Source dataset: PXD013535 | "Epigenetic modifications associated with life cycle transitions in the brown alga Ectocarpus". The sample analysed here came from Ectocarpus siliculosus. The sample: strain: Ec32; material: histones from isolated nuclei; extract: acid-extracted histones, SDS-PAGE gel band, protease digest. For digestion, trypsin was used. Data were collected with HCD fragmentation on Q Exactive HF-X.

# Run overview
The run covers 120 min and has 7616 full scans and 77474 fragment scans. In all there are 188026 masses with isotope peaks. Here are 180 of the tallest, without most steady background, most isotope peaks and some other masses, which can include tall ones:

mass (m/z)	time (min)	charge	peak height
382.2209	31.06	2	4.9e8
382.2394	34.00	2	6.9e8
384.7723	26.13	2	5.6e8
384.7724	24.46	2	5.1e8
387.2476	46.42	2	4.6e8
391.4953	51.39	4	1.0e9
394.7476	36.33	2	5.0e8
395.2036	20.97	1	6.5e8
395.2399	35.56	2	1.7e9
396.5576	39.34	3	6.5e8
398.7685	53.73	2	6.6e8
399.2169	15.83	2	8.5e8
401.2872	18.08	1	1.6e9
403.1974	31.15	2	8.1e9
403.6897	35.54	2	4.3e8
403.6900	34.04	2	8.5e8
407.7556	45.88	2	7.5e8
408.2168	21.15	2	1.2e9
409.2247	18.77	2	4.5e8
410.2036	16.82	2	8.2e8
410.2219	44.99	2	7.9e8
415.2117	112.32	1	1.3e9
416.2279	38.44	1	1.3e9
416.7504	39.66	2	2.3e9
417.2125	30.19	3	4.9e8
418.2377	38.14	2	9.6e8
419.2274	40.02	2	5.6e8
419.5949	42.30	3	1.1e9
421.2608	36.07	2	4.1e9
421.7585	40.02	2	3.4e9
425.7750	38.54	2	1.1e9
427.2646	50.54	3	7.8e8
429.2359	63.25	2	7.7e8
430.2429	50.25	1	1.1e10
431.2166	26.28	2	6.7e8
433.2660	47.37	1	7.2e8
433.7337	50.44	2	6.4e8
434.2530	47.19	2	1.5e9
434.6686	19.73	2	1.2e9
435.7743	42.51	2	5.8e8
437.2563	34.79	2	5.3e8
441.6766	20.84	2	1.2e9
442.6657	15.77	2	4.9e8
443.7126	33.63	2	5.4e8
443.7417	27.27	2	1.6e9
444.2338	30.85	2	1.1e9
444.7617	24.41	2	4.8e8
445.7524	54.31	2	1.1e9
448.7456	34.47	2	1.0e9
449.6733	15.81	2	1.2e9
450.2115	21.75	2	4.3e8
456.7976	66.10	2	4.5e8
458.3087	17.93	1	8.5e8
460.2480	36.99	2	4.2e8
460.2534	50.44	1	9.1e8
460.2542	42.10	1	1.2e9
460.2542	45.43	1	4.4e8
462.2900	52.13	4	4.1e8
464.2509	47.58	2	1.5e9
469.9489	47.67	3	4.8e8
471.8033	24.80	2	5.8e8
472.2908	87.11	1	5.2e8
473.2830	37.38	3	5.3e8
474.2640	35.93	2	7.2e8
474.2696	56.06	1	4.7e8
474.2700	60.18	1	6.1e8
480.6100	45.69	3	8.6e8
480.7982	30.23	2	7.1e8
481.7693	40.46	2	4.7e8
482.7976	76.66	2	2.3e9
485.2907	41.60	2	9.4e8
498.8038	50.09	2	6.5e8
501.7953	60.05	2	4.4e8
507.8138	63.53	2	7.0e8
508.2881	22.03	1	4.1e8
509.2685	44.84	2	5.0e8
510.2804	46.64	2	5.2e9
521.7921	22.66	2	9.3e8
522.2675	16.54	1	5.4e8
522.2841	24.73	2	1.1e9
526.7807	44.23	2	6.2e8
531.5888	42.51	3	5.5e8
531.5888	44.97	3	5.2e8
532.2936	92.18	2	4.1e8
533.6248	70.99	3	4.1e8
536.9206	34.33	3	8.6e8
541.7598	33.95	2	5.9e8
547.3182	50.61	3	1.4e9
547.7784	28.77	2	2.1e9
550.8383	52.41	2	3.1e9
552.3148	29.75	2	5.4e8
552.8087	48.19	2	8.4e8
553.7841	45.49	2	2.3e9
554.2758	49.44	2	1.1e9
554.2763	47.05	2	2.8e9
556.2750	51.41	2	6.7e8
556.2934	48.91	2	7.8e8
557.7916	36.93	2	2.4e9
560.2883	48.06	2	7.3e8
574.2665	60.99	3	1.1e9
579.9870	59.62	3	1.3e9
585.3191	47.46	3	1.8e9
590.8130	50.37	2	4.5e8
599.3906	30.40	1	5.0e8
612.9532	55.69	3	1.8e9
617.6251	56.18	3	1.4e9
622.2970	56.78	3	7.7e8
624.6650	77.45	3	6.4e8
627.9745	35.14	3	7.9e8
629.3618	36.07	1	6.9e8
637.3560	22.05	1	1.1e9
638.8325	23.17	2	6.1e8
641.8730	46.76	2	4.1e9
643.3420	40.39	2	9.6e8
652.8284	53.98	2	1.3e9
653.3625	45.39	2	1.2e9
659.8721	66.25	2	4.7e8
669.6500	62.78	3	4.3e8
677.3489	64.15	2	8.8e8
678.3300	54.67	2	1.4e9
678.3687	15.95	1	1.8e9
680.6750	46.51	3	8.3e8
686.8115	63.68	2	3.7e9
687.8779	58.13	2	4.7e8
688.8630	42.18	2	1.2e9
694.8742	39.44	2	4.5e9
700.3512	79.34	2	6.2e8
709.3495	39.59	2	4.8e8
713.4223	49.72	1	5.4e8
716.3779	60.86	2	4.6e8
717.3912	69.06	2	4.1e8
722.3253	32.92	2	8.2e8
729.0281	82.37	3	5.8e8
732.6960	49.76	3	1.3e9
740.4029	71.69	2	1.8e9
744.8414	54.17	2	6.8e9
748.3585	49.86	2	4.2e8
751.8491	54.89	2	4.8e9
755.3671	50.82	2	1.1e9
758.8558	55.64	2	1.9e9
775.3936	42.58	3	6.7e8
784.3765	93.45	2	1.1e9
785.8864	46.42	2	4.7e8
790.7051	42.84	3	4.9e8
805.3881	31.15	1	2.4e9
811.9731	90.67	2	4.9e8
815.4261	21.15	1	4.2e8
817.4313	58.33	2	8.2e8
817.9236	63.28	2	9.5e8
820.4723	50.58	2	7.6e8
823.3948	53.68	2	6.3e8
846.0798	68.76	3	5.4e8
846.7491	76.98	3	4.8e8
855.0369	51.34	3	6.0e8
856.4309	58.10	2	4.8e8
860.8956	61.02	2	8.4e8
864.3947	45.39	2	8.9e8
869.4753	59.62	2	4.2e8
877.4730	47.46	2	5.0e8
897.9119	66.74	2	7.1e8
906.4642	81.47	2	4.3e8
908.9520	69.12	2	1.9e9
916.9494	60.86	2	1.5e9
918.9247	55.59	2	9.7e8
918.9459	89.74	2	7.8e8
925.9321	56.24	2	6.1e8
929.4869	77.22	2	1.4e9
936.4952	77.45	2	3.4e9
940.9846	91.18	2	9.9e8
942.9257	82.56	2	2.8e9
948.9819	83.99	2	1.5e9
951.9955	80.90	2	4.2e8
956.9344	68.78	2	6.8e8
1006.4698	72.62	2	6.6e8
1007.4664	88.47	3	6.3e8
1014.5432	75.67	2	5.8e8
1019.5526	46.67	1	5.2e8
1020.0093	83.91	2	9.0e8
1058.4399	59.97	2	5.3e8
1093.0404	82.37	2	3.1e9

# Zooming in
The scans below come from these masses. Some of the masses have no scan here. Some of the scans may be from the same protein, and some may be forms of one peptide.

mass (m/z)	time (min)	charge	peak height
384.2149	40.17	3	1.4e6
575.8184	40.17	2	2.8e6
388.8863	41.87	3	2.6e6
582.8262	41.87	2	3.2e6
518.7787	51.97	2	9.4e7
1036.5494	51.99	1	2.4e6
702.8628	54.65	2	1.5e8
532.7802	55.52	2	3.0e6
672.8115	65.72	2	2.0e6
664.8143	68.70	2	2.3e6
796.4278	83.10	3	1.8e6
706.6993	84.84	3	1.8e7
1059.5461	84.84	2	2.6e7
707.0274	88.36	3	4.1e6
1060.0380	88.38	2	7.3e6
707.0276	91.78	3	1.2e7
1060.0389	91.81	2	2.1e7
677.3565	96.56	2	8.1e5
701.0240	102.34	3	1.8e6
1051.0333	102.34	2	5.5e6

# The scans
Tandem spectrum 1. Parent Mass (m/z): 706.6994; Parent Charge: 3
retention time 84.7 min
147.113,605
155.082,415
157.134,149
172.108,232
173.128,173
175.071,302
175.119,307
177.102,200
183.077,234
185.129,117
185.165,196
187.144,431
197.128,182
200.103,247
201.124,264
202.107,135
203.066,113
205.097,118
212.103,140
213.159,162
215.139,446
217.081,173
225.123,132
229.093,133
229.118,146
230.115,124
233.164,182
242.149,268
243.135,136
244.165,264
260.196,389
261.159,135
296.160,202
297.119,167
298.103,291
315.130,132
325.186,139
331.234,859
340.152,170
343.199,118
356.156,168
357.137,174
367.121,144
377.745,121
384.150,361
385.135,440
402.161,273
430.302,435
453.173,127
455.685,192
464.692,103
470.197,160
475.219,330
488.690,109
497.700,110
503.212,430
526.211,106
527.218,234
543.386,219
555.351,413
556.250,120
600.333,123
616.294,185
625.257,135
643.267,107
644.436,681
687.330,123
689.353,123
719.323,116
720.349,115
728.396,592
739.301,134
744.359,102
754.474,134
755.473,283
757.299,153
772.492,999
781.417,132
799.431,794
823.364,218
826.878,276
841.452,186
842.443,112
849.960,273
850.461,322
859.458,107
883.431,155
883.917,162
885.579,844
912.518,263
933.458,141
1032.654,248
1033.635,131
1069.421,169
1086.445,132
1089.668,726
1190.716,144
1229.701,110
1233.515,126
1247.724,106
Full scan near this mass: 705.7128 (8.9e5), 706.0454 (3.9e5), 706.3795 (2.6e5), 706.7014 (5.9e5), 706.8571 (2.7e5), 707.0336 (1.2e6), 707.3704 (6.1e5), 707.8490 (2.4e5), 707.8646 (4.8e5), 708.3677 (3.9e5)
Fragment annotation: y7 at 772.492, y3 at 331.234, y8 at 885.579, y10 at 1089.668, y6 at 644.436, y1 at 147.113, internal TL at 215.139, b4-NH3 at 385.135, y4 at 430.302, internal TL-CO at 187.144, internal PG at 155.082, y2 at 260.196, b4-H2O at 384.150, y17-NH3++ at 850.461, internal DS-CO at 175.071, b3-NH3 at 298.103, y7-NH3 at 755.473, y17-H2O++ at 849.960, b4 at 402.161, internal LQ at 242.149, y9 at 1032.654, b2 at 200.103, internal PGSNNG at 527.218, b2-NH3 at 183.077, a2 at 172.108, y5 at 543.386, internal GF-CO at 177.102, internal LV-CO at 185.165, internal TL-H2O at 197.128, internal FL-CO at 233.164, b12-NH3 at 1069.421, internal PGSN at 356.156, b3-H2O at 297.119, internal LV at 213.159, internal PGSNN at 470.197, internal AL-CO at 157.134, y11 at 1190.716, internal QT-H2O at 212.103, internal LQT-H2O at 325.186, internal FL at 261.159, b7-H2O at 625.257, b8-H2O at 739.301, y7-H2O at 754.474, internal NN at 229.093, b12 at 1086.445, b3 at 315.130, b13 at 1233.515, internal QT at 230.115, y7-H2O++ at 377.745, internal GF at 205.097, internal LQT at 343.199, internal AL at 185.129, internal DS at 203.066, b7 at 643.267, y12 at 1247.724
Candidate peptides:
1. QADSPGSNNGTGFLQTLVALK (0.99)

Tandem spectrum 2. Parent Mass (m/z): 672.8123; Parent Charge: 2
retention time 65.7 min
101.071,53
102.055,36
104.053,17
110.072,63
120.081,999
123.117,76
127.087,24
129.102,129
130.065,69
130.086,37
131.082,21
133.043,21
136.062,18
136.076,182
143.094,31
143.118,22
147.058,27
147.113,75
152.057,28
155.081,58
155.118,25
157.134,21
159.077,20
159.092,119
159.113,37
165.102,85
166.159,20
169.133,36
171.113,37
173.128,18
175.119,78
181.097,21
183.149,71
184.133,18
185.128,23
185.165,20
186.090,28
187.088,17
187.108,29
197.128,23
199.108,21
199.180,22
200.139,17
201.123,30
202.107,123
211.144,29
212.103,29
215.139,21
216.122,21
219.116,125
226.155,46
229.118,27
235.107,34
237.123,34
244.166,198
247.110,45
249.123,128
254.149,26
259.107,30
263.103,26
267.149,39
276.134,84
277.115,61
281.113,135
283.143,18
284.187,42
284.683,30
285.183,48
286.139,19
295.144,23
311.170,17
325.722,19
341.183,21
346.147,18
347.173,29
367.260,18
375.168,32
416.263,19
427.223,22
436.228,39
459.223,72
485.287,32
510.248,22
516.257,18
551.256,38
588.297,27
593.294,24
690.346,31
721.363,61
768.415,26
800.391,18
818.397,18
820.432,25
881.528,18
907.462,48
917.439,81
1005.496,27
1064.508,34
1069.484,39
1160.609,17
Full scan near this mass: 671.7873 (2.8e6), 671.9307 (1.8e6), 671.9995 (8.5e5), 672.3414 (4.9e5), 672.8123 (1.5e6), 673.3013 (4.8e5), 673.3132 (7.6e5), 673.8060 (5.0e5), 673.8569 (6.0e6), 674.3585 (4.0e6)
Fragment annotation: -
Candidate peptides: no peptide assigned

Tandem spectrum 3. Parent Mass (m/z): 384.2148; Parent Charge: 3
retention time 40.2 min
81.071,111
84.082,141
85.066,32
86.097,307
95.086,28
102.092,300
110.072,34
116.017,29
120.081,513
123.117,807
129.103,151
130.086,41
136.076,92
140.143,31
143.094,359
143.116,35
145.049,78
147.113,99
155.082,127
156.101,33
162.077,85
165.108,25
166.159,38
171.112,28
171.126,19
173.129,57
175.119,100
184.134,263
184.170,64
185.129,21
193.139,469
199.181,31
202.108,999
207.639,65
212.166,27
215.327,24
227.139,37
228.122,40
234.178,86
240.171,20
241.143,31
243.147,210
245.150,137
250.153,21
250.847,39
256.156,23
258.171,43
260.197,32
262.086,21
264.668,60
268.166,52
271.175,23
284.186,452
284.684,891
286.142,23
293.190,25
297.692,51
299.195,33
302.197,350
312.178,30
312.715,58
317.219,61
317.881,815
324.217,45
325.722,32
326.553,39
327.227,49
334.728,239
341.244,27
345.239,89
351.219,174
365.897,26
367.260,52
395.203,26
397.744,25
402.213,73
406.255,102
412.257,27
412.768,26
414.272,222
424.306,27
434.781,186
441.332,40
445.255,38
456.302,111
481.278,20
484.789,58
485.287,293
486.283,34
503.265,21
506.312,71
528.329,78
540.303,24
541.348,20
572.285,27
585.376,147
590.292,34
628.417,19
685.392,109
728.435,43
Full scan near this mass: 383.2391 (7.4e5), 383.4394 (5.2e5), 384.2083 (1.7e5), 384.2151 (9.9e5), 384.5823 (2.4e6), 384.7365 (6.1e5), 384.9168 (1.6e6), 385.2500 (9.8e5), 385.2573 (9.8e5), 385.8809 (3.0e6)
Fragment annotation: imm. F at 120.081, imm. L/I at 86.097, y4 at 414.272, y1-H2O at 129.103, imm. K-NH3 at 84.082, y1 at 147.113, y4++ at 207.639, y3 at 317.219, y1-NH3 at 130.086, b5 at 590.292, y2 at 260.197, b5-H2O at 572.285, b4 at 503.265
Candidate peptides:
1. KLTC[Carbamidomethyl]SFPGIK (0.90)

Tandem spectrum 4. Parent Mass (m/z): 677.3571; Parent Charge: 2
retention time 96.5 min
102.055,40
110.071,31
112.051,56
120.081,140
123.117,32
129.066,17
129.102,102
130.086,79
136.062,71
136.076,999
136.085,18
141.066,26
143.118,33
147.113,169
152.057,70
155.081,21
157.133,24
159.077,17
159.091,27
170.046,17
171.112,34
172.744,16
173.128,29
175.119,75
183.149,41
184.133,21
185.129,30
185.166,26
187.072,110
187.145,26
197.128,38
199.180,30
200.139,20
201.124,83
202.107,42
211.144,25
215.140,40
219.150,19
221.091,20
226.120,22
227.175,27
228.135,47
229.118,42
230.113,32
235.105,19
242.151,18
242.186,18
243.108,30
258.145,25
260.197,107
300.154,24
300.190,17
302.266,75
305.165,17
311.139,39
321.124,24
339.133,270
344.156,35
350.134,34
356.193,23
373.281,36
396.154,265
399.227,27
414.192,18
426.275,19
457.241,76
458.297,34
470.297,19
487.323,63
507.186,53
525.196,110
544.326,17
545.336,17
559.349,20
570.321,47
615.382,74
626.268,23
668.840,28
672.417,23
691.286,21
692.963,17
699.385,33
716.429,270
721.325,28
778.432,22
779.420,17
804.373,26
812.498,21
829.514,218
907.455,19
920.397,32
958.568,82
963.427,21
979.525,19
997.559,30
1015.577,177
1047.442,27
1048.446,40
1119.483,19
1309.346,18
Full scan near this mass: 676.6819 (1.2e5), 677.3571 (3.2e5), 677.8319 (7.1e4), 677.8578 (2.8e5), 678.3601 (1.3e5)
Fragment annotation: imm. Y at 136.076, y6 at 716.429, b2 at 339.133, b3 at 396.154, y7 at 829.514, y9 at 1015.577, y1 at 147.113, imm. F at 120.081, internal GE at 187.072, b4 at 525.196, y2 at 260.197, y1-H2O at 129.102, y1-NH3 at 130.086, internal LTQN at 457.241, y5 at 615.382, y4 at 487.323, b4-H2O at 507.186, internal NI at 228.135, imm. E at 102.055, internal LT at 215.140, a2 at 311.139, internal LT-H2O at 197.128, y3 at 373.281, internal TQN at 344.156, internal YGE at 350.134, internal TQ at 230.113, internal QN at 243.108, y9-H2O at 997.559, internal IL-CO at 199.180, precursor-NH3++ at 668.840, b6-H2O at 721.325, internal IL at 227.175, internal LT-CO at 187.145, b2-H2O at 321.124, internal GEL at 300.154, internal QNI at 356.193, b8-H2O at 963.427, internal YG at 221.091, internal NI-CO at 200.139, y4-NH3 at 470.297, y2-H2O at 242.186, internal GE-CO at 159.077
Candidate peptides:
1. [Formyl]-FYGELTQNILK (0.70)

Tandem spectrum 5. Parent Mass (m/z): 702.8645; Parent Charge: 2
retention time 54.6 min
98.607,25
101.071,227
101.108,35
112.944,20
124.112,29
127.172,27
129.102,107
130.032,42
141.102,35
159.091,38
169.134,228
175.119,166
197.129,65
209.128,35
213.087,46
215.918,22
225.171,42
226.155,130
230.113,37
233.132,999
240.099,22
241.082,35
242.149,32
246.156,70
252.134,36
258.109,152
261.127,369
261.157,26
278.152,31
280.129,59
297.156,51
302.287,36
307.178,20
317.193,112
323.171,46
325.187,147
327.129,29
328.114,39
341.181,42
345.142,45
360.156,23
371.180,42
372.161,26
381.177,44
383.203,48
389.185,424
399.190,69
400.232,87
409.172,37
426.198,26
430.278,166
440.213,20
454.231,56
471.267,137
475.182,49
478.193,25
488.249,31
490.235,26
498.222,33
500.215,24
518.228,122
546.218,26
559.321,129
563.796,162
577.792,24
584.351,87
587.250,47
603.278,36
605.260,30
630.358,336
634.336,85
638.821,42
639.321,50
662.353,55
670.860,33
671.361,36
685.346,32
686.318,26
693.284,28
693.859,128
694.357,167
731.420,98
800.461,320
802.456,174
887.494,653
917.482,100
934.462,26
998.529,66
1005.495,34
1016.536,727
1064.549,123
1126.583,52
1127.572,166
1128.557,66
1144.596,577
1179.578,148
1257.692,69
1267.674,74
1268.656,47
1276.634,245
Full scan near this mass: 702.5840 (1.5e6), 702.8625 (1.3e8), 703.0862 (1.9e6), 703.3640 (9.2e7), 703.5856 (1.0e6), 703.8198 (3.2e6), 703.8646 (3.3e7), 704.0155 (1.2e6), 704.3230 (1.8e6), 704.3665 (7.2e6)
Fragment annotation: y11 at 1276.634, imm. Q at 101.071, y7 at 802.456, precursor-NH3++ at 694.357, y1 at 175.119, y10 at 1179.578, y4 at 471.267, b2 at 226.155, precursor-H2O++ at 693.859, y9 at 1064.549, y8 at 917.482, y6 at 731.420, y5 at 584.351, y3 at 400.232, internal APQ at 297.156, y11++ M+1 at 639.321, internal PDFD at 475.182, y3-NH3 at 383.203, b3-H2O at 323.171, y11++ at 638.821, b3 at 341.181, b5 at 603.278, a1 at 101.108, b2-NH3 at 209.128, b9 at 1005.495, b4 at 488.249, internal PDFDAF at 693.284, b8 at 934.462, internal PDFDA at 546.218, internal PDF at 360.156
Candidate peptides:
1. KPDFDAFIAPQR (0.99)
Likely co-fragmented peptide: M[Oxidation]LQESVAAELAAR, 2+, precursor 702.86. Ions: y2 at 246.156, b2 at 261.127, y3 at 317.193, b3 at 389.185, y4 at 430.278, b4 at 518.228, y5 at 559.321, b5 at 605.260, y6 at 630.358, y8 at 800.461, y9 at 887.494, y10 at 1016.536, y11 at 1144.596

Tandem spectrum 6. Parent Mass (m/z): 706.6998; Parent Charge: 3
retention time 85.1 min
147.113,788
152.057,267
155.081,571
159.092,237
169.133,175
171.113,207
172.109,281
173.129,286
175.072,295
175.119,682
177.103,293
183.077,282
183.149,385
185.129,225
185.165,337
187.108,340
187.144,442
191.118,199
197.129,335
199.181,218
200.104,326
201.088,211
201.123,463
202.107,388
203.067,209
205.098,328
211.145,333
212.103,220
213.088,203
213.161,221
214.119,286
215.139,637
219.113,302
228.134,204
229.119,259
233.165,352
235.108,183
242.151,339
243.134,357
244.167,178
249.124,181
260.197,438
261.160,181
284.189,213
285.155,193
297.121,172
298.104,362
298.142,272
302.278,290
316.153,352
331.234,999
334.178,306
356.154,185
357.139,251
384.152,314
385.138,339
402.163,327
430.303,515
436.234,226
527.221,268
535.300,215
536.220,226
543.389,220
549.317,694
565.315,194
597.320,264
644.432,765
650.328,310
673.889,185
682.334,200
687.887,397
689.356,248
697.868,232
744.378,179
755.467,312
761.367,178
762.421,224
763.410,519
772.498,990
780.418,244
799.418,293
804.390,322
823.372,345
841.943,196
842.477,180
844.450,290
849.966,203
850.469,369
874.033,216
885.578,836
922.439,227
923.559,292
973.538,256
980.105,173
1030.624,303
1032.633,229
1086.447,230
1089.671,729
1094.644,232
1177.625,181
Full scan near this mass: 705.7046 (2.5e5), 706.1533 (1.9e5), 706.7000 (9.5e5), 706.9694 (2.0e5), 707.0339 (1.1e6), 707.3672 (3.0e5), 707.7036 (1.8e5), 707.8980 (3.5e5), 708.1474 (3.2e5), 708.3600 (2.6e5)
The same precursor as scan 1 and at about the same time. Shared peaks include that scan's y2, y3, y4, y5, y6, y7, y8 and y10.
Fragment annotation: y3 at 331.234, y7 at 772.498, y8 at 885.578, y1 at 147.113, y6 at 644.432, y10 at 1089.671, y4 at 430.303, y2 at 260.197, y17-H2O++ M+1 at 850.469, b3-NH3 at 298.104, b4-NH3 at 385.138, b4 at 402.163, b2 at 200.104, b4-H2O at 384.152, y7-NH3 at 755.467, b2-NH3 at 183.077, a2 at 172.109, internal PGSNNG at 527.221, internal DSPG at 357.139, b12 at 1086.447, y5 at 543.389, y17-H2O++ at 849.966, internal PGSN at 356.154, b3-H2O at 297.121
Candidate peptides:
1. QADSPGSNNGTGFLQTLVALK (0.99)

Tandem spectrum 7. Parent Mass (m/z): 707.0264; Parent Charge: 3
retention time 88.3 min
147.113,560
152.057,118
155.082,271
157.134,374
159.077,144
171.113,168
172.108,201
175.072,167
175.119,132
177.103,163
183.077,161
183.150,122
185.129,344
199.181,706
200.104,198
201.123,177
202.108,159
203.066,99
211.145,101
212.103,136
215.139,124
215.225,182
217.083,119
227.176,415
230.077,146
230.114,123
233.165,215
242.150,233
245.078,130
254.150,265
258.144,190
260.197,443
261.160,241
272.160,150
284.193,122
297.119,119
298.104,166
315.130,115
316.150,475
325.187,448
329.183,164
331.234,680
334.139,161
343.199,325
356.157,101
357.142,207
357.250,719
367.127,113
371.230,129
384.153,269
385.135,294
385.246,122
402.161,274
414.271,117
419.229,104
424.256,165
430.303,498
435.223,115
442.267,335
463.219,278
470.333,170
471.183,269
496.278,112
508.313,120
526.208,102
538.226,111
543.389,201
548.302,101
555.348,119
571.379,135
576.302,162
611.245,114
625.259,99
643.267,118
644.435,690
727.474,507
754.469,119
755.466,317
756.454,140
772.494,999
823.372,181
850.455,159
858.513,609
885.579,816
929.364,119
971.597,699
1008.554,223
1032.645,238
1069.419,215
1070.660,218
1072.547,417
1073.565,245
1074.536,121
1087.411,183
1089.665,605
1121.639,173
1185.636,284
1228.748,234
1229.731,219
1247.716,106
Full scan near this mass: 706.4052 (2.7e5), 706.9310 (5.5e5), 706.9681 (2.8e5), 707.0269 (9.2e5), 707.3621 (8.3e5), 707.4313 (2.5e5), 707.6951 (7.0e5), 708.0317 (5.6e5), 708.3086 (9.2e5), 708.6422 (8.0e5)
Relative to scan 6, this peptide measures about 0.98 Da heavier. Shared peaks include scan 6's y2, y3, y4, y5, y6, y7, y8 and y10.
Fragment annotation: y7 at 772.494, y8 at 885.579, y6 at 644.435, y3 at 331.234, y10 at 1089.665, y1 at 147.113, y4 at 430.303, internal LQT-H2O at 325.187, y2 at 260.197, internal QTLV at 442.267, internal LQT at 343.199, y7-NH3 at 755.466, b4-NH3 at 385.135, b4 at 402.161, internal PGSNN[Deamidated] at 471.183, b4-H2O at 384.153, y9 at 1032.645, y12-H2O at 1229.731, b12-H2O at 1069.419, internal DSPG at 357.142, a2 at 172.108, y5 at 543.389, b2 at 200.104, b3-NH3 at 298.104, b2-NH3 at 183.077, y17-H2O++ at 850.455, internal TLVA at 385.246, y9-NH3++ at 508.313, b3-H2O at 297.119, b10 at 929.364, b7 at 643.267, b3 at 315.130, b6-H2O at 538.226, internal TGFL at 419.229, internal PGSN at 356.157, b7-H2O at 625.259
Candidate peptides:
1. QADSPGSNN[Deamidated]GTGFLQTLVALK (0.85)
2. QADSPGSN[Deamidated]NGTGFLQTLVALK (0.10)

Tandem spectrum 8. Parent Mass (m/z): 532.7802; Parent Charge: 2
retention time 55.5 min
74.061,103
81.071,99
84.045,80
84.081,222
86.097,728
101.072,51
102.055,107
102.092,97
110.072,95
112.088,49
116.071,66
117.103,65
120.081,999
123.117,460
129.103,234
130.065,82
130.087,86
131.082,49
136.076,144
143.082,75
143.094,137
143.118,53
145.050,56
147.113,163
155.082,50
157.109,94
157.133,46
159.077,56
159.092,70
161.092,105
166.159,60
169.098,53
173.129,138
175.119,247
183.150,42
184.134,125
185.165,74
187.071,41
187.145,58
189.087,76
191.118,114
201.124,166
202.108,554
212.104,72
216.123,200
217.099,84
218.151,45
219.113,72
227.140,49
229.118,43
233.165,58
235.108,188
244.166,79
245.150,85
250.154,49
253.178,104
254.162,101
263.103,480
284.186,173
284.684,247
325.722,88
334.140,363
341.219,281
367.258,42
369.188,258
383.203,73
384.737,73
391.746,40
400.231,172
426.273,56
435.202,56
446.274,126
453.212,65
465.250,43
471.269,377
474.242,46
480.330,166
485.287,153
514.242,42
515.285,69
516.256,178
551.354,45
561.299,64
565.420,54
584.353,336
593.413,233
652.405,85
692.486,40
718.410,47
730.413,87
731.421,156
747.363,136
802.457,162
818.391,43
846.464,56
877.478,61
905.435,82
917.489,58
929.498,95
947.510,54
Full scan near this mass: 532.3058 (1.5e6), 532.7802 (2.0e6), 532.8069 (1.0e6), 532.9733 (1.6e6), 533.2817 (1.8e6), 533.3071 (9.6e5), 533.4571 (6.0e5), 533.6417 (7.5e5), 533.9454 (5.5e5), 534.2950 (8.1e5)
Compared with scan 5, this peptide measures about 340.17 Da lighter. Recurring here: scan 5's y1, y3, y4, y5, y6, y7 and y8. Moved by the same mass: scan 5's b5 to 263.103 (b2 here).
Fragment annotation: imm. F at 120.081, imm. L/I at 86.097, b2 at 263.103, y4 at 471.269, b3 at 334.140, y5 at 584.353, y1 at 175.119, a2 at 235.108, y3 at 400.231, y7 at 802.457, y6 at 731.421, y1-H2O at 157.109, imm. Q-NH3 at 84.045, y3-NH3 at 383.203, y8 at 917.489, imm. Q at 101.072, imm. R-NH3 at 112.088
Candidate peptides:
1. FDAFIAPQR (0.99)

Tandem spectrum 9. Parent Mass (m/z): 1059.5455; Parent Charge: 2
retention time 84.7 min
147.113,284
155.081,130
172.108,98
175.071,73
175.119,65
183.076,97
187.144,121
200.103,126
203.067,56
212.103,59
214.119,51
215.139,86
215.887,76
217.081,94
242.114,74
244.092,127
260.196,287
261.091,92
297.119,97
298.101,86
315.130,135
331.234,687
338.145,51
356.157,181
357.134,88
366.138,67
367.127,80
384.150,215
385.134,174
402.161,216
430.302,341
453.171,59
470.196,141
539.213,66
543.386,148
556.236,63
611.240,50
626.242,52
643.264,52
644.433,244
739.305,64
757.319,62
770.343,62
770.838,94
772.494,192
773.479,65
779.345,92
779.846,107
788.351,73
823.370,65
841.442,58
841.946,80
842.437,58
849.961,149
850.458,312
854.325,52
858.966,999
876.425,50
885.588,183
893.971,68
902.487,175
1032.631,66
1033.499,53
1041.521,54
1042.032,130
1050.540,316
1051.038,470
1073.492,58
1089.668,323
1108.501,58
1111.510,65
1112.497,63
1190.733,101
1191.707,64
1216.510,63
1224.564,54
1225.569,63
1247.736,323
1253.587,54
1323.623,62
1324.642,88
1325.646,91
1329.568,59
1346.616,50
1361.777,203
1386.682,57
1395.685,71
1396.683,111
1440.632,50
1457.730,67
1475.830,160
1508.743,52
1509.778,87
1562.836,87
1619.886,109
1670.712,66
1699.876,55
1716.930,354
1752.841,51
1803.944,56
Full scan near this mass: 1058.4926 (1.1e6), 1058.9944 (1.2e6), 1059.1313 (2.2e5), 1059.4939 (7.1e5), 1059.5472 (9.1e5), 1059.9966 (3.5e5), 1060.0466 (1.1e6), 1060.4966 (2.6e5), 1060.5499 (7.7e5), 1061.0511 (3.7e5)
Same neutral mass as scan 1, at another charge and at about the same time. The peaks in common include that scan's y2, y3, y4, y5, y6, y7, y10 and y12.
Fragment annotation: y17++ at 858.966, y3 at 331.234, precursor-NH3++ at 1051.038, y17 at 1716.930, y4 at 430.302, y10 at 1089.668, y12 at 1247.736, precursor-H2O++ at 1050.540, y17-NH3++ at 850.458, y2 at 260.196, y1 at 147.113, y6 at 644.433, b4 at 402.161, b4-H2O at 384.150, y13 at 1361.777, y7 at 772.494, internal PGSN at 356.157, y18++ at 902.487, b4-NH3 at 385.134, y14 at 1475.830, y17-H2O++ at 849.961, y5 at 543.386, internal PGSNN at 470.196, b3 at 315.130, internal PG at 155.081, b2 at 200.103, internal TL-CO at 187.144, y16 at 1619.886, a2 at 172.108, b2-NH3 at 183.076, b3-H2O at 297.119, y15 at 1562.836, b3-NH3 at 298.101, internal TL at 215.139, internal SPG at 242.114, internal DS-CO at 175.071, y18-NH3++ at 893.971, b6-NH3 at 539.213, b8-H2O at 739.305, b6 at 556.236, b8 at 757.319, b14-NH3 at 1329.568, y18 at 1803.944, internal DS at 203.067, b9-NH3 at 854.325, b7-NH3 at 626.242, b7 at 643.264
Candidate peptides:
1. QADSPGSNNGTGFLQTLVALK (0.99)

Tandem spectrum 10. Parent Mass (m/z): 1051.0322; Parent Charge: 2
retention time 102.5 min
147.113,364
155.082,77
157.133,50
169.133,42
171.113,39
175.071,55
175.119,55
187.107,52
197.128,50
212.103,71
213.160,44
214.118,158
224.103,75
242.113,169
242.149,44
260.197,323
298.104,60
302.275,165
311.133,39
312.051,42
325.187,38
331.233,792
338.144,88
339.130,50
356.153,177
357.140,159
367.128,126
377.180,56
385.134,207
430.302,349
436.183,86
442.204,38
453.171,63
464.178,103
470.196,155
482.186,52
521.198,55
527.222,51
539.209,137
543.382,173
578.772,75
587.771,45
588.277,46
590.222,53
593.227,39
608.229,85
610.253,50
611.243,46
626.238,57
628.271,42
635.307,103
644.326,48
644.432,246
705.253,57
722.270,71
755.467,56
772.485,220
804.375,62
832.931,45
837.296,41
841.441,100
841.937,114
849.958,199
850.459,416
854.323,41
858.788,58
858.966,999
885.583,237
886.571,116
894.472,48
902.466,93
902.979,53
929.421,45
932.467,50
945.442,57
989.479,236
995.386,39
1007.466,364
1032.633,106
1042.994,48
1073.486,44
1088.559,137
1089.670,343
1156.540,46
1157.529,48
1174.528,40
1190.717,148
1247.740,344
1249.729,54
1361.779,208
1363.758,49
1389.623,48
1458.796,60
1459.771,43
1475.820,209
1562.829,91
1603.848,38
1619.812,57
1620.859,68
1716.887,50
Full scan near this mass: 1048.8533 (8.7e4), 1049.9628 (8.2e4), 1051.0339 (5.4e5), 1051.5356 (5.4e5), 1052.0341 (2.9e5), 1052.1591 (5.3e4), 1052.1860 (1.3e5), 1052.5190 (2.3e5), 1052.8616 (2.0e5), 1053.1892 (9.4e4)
Relative to scan 1, the neutral mass is about 17.03 Da lighter. The peaks in common include that scan's y5, y6, y7, y8, y9, y10, y11 and y12. Shifted by that mass: that scan's b3 to 298.104, b4 to 385.134, b7 to 626.238.
Fragment annotation: y17++ at 858.966, y3 at 331.233, y17-NH3++ at 850.459, y1 at 147.113, y4 at 430.302, y12 at 1247.740, y10 at 1089.670, y2 at 260.197, y6 at 644.432, y8 at 885.583, y7 at 772.485, y14 at 1475.820, y13 at 1361.779, b4 at 385.134, y17-H2O++ at 849.958, internal PGSN at 356.153, y5 at 543.382, internal SPG at 242.113, a4 at 357.140, internal PGSNN at 470.196, y11 at 1190.717, b6 at 539.209, b4-H2O at 367.128, y9 at 1032.633, b5-H2O at 464.178, y18++ at 902.466, y15 at 1562.829, b7-H2O at 608.229, a2 at 155.082, internal SPG-H2O at 224.103, b8-H2O at 722.270, y14-NH3 at 1458.796, b3 at 298.104, b7 at 626.238, y7-NH3 at 755.467, b6-H2O at 521.198, b5 at 482.186, internal PGSNNG at 527.222, internal LV at 213.160, internal LQ at 242.149, b9-NH3 at 837.296, b9 at 854.323, internal VA at 171.113, b11-NH3 at 995.386
Candidate peptides:
1. [Gln->pyro-Glu]-QADSPGSNNGTGFLQTLVALK (0.99)

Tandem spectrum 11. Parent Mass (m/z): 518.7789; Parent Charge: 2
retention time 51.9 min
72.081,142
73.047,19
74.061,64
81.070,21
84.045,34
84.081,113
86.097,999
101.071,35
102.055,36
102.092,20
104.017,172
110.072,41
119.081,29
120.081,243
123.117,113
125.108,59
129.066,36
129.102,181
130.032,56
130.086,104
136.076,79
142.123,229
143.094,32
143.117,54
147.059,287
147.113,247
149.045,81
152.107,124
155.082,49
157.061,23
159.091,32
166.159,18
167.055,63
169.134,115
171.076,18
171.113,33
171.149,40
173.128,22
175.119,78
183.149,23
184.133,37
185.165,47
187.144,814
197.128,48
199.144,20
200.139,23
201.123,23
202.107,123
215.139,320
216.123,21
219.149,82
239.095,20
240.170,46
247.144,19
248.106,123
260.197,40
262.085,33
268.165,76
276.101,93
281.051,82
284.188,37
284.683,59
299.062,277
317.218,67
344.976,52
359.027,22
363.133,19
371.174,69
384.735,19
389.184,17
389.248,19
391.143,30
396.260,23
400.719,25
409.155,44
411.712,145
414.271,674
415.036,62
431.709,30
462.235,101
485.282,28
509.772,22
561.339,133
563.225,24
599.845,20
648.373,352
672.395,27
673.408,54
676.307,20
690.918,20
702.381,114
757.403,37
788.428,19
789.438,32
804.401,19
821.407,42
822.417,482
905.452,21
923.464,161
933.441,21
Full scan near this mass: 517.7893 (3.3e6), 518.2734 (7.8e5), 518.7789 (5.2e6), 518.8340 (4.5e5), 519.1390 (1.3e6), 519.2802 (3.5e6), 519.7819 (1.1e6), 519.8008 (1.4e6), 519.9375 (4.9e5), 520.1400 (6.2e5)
Compared with scan 3, the neutral mass is about 114.08 Da lighter. The peaks in common include that scan's y1, y2, y3 and y4. Shifted by that mass: scan 3's b4 to 389.184 (b3 here).
Fragment annotation: imm. L/I at 86.097, a2 at 187.144, y4 at 414.271, y7 at 822.417, y6 at 648.373, b2 at 215.139, y1 at 147.113, imm. F at 120.081, y1-H2O at 129.102, y8 at 923.464, y7++ at 411.712, y5 at 561.339, internal TC[Propionamide]-CO at 248.106, imm. K-NH3 at 84.081, y1-NH3 at 130.086, y8++ at 462.235, internal TC[Propionamide] at 276.101, internal PGI at 268.165, b3-H2O at 371.174, y3 at 317.218, imm. T at 74.061, internal GI-CO at 143.117, internal PG at 155.082, b2-H2O at 197.128, internal C[Propionamide]SF at 409.155, y2 at 260.197, internal C[Propionamide]S at 262.085, internal GI at 171.113, internal C[Propionamide]SF-H2O at 391.143, y4-H2O at 396.260, precursor-H2O++ at 509.772, y8-H2O at 905.452, internal TC[Propionamide]S at 363.133, y7-H2O at 804.401, b3 at 389.184
Candidate peptides:
1. LTC[Propionamide]SFPGIK (0.90)

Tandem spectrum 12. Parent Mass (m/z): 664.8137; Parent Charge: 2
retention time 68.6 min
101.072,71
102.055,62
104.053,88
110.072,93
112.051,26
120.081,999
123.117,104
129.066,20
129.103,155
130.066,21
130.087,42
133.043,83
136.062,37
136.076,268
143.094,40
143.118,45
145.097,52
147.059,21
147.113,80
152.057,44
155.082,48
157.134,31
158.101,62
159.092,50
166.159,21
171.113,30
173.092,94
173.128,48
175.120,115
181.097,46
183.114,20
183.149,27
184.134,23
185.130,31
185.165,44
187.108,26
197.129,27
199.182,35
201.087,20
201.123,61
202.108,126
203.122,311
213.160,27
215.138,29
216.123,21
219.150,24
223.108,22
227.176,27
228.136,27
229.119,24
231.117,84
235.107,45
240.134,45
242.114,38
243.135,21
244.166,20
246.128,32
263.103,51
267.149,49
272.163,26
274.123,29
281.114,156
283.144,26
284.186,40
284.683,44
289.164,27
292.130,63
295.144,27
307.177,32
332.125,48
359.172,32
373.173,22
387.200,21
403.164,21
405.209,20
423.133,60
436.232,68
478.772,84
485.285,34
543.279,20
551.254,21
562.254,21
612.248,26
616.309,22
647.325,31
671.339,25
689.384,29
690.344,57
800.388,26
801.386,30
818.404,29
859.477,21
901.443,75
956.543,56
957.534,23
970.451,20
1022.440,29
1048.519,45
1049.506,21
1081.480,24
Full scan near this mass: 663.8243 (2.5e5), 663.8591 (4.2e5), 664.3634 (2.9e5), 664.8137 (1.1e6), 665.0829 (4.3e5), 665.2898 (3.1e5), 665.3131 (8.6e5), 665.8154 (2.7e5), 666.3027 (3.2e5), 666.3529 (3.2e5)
Fragment annotation: imm. F at 120.081, a2 at 203.122, y2 at 281.114, imm. M at 104.053, b2 at 231.117, b8 at 901.443, imm. Q at 101.072, imm. E at 102.055, y2-H2O at 263.103, b9 at 1048.519, b3 at 359.172, y9-NH3 at 1081.480, b5 at 616.309, y8 at 970.451
Candidate peptides:
1. MVQKEGLDFFD (0.40)

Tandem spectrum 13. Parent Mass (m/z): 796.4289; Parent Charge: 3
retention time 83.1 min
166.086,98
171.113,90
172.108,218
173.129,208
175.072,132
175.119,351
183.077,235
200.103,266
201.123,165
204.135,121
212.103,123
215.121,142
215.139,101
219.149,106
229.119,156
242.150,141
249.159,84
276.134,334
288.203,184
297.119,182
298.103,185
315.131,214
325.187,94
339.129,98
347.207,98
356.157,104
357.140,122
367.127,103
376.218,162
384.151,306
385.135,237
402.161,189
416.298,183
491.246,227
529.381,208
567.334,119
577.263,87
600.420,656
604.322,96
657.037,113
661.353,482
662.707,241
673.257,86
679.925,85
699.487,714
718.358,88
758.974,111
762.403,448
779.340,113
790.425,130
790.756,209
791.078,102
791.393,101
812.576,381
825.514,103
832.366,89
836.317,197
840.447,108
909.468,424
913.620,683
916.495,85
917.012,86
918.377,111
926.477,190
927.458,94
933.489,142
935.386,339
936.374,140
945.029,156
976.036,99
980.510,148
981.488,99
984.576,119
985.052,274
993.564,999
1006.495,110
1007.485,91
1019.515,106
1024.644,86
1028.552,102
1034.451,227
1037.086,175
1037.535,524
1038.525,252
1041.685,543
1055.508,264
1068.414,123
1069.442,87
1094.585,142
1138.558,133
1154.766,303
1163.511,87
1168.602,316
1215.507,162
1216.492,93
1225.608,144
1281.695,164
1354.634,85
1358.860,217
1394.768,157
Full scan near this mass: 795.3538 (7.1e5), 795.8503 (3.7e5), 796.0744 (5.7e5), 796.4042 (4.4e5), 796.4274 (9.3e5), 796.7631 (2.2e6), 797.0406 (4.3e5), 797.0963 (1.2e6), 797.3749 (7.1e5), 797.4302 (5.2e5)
Against scan 6, the neutral mass is about 269.19 Da heavier. Recurring here: scan 6's b2 and b4. Moved by the same mass: that scan's y1 to 416.298 (y3 here), y2 to 529.381 (y4 here), y3 to 600.420 (y5 here), y4 to 699.487 (y6 here), y5 to 812.576 (y7 here).
Fragment annotation: y19++ at 993.564, y6 at 699.487, y8 at 913.620, y5 at 600.420, y9 at 1041.685, y7 at 812.576, y1 at 175.119, b4-H2O at 384.151, y10 at 1154.766, y19-NH3++ at 985.052, b2 at 200.103, b4-NH3 at 385.135, b2-NH3 at 183.077, a2 at 172.108, y12 at 1358.860, b3 at 315.131, precursor-NH3+++ at 790.756, y4 at 529.381, b4 at 402.161, b3-NH3 at 298.103, y2 at 288.203, y3 at 416.298, b3-H2O at 297.119, y20++ at 1037.086, b13-H2O at 1215.507, y18++ at 945.029, y21++ at 1094.585, internal LQ at 242.150, precursor-H2O+++ at 790.425, internal DSPG at 357.140, y14++ at 758.974, internal PGSN at 356.157, y20-NH3++ at 1028.552, internal TL at 215.139, b13-NH3 at 1216.492, internal VA at 171.113, y9-NH3 at 1024.644, y12++ at 679.925
Candidate peptides:
1. QADSPGSNNGTGFLQTLVALKLR (0.99)
Likely co-fragmented peptide: WGDAGADYVVESTGAFTGIDTAGK, 3+, precursor 796.71. Ions: y2 at 204.135, y4 at 376.218, y5 at 491.246, y7 at 661.353, b7 at 673.257, y8 at 762.403, b8 at 836.317, y9 at 909.468, b9 at 935.386, y10 at 980.510, y11 at 1037.535, y13 at 1225.608

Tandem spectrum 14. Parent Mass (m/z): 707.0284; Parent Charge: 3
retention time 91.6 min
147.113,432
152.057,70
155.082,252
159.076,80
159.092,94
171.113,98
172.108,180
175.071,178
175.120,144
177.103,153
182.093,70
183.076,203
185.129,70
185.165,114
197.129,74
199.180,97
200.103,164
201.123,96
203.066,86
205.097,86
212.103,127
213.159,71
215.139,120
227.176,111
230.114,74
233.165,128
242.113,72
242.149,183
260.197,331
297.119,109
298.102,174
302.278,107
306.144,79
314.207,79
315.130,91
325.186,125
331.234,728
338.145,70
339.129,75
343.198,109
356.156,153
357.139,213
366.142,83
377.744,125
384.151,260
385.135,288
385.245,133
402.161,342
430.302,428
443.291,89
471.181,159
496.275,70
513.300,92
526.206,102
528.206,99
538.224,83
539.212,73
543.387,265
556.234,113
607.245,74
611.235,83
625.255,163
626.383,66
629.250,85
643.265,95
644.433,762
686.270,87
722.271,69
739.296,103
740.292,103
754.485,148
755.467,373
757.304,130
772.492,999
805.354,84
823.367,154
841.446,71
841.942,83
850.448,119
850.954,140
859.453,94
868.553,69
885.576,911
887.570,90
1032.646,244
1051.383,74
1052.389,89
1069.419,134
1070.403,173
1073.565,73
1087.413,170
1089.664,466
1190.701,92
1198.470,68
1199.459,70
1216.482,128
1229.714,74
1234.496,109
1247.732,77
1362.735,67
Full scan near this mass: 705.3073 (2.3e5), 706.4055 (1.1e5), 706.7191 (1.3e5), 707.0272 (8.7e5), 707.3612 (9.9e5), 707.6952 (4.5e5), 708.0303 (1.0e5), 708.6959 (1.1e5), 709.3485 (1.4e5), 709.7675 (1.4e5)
The same precursor as scan 7, but 3 min later. Shared peaks include scan 7's y3, y4, y5, y6, y7, y8, y9 and y10.
Fragment annotation: y7 at 772.492, y8 at 885.576, y6 at 644.433, y3 at 331.234, y10 at 1089.664, y1 at 147.113, y4 at 430.302, y7-NH3 at 755.467, b4 at 402.161, y2 at 260.197, b4-NH3 at 385.135, y5 at 543.387, b4-H2O at 384.151, internal PG at 155.082, y9 at 1032.646, internal DSPG at 357.139, b2-NH3 at 183.076, internal LQ at 242.149, a2 at 172.108, internal DS-CO at 175.071, b3-NH3 at 298.102, b12-NH3 at 1070.403, b2 at 200.103, b7-H2O at 625.255, internal PGSNN[Deamidated] at 471.181, internal GF-CO at 177.103, internal PGSN at 356.156, y7-H2O at 754.485, y17-NH3++ at 850.954, b12-H2O at 1069.419, internal TLVA at 385.245, b8 at 757.304, b13-H2O at 1216.482, internal QT-H2O at 212.103, internal LQT-H2O at 325.186, y7-H2O++ at 377.744, internal TL at 215.139, y17-H2O++ at 850.448, internal LV-CO at 185.165, b6 at 556.234, b3-H2O at 297.119, b13 at 1234.496, internal LQT at 343.198, b8-H2O at 739.296, b8-NH3 at 740.292, internal PGSNN[Deamidated]G at 528.206, internal VA at 171.113, b7 at 643.265, y17++ at 859.453, y11 at 1190.701, b3 at 315.130, y8++ at 443.291, internal DS at 203.066, internal GF at 205.097, b6-H2O at 538.224, internal GT at 159.076, internal TGF at 306.144, y3-NH3 at 314.207, y12 at 1247.732, y12-H2O at 1229.714, internal QT at 230.114, internal TL-H2O at 197.129, b6-NH3 at 539.212, internal SPG at 242.113, internal LV at 213.159, internal AL at 185.129, b2-H2O at 182.093, y8-NH3 at 868.553
Candidate peptides:
1. QADSPGSNN[Deamidated]GTGFLQTLVALK (0.95)

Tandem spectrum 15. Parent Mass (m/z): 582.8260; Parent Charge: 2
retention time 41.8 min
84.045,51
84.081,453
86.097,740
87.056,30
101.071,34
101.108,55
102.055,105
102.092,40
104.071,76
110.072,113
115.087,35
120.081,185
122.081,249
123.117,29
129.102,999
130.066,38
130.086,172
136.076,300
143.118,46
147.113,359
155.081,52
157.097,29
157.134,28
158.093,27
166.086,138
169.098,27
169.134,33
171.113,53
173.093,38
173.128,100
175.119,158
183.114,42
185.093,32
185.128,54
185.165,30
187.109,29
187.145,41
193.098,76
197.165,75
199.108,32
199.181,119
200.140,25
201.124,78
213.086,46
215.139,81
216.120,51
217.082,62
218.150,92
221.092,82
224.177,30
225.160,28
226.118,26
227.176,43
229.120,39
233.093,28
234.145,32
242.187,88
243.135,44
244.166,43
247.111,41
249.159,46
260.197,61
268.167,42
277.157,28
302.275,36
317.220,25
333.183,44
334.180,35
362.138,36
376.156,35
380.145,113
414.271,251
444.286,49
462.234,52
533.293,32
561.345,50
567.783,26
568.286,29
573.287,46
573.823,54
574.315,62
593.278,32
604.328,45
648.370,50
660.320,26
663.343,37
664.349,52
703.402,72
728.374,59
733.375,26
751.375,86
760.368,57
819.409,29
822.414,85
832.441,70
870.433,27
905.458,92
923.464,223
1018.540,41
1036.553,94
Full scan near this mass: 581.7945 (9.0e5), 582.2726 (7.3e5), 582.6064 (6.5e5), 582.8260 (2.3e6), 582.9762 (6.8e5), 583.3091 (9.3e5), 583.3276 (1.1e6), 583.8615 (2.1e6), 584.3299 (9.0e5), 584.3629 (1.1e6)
Relative to scan 3, the neutral mass is about 14.01 Da heavier. Recurring here: that scan's y1, y2, y3 and y4.
Fragment annotation: y1-H2O at 129.102, imm. L/I at 86.097, imm. K-NH3 at 84.081, y1 at 147.113, y4 at 414.271, y8 at 923.464, imm. F at 120.081, y1-NH3 at 130.086, y9 at 1036.553, b8 at 905.458, b2 at 242.187, b6 at 751.375, y7 at 822.414, precursor-NH3++ at 574.315, y2 at 260.197, a1 at 101.108, precursor-H2O++ at 573.823, y8++ at 462.234, y6 at 648.370, y5 at 561.345, internal PGI at 268.167, b9 at 1018.540, b2-H2O at 224.177, b2-NH3 at 225.160, b6-H2O at 733.375, y3 at 317.220
Candidate peptides:
1. KLTC[Propionamide]SFPGIK (0.90)

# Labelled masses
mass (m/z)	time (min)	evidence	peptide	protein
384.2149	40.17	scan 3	KLTC[Carbamidomethyl]SFPGIK	PRK
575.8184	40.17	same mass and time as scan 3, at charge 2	KLTC[Carbamidomethyl]SFPGIK	PRK
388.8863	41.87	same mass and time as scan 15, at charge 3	KLTC[Propionamide]SFPGIK	PRK
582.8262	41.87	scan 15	KLTC[Propionamide]SFPGIK	PRK
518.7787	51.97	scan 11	LTC[Propionamide]SFPGIK	PRK
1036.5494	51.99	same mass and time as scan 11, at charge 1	LTC[Propionamide]SFPGIK	PRK
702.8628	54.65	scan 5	KPDFDAFIAPQR	PRK
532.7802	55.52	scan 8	FDAFIAPQR	PRK
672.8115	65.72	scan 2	no label	-
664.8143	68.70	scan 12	MVQKEGLDFFD (only a guess)	PRK, if the peptide is right
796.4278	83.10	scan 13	QADSPGSNNGTGFLQTLVALKLR	PRK
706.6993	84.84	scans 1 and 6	QADSPGSNNGTGFLQTLVALK	PRK
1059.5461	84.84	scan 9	QADSPGSNNGTGFLQTLVALK	PRK
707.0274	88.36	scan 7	QADSPGSNN[Deamidated]GTGFLQTLVALK (site uncertain)	PRK
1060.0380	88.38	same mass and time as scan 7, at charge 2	QADSPGSNN[Deamidated]GTGFLQTLVALK (site uncertain)	PRK
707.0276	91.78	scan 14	QADSPGSNN[Deamidated]GTGFLQTLVALK	PRK
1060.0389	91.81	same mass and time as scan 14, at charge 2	QADSPGSNN[Deamidated]GTGFLQTLVALK	PRK
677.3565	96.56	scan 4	[Formyl]-FYGELTQNILK (uncertain)	PRK, if the peptide is right
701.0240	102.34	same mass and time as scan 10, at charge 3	[Gln->pyro-Glu]-QADSPGSNNGTGFLQTLVALK	PRK
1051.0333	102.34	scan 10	[Gln->pyro-Glu]-QADSPGSNNGTGFLQTLVALK	PRK

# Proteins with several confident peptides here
- Scans 1, 3, 5, 6, 7, 8, 9, 10, 11, 13, 14 and 15: 6 peptides of Phosphoribulokinase (PRK, D8LBI0). These scans cover residues 262-273, 330-339 and 392-414 of its 435 residues. Scans 4 and 12 may belong here too.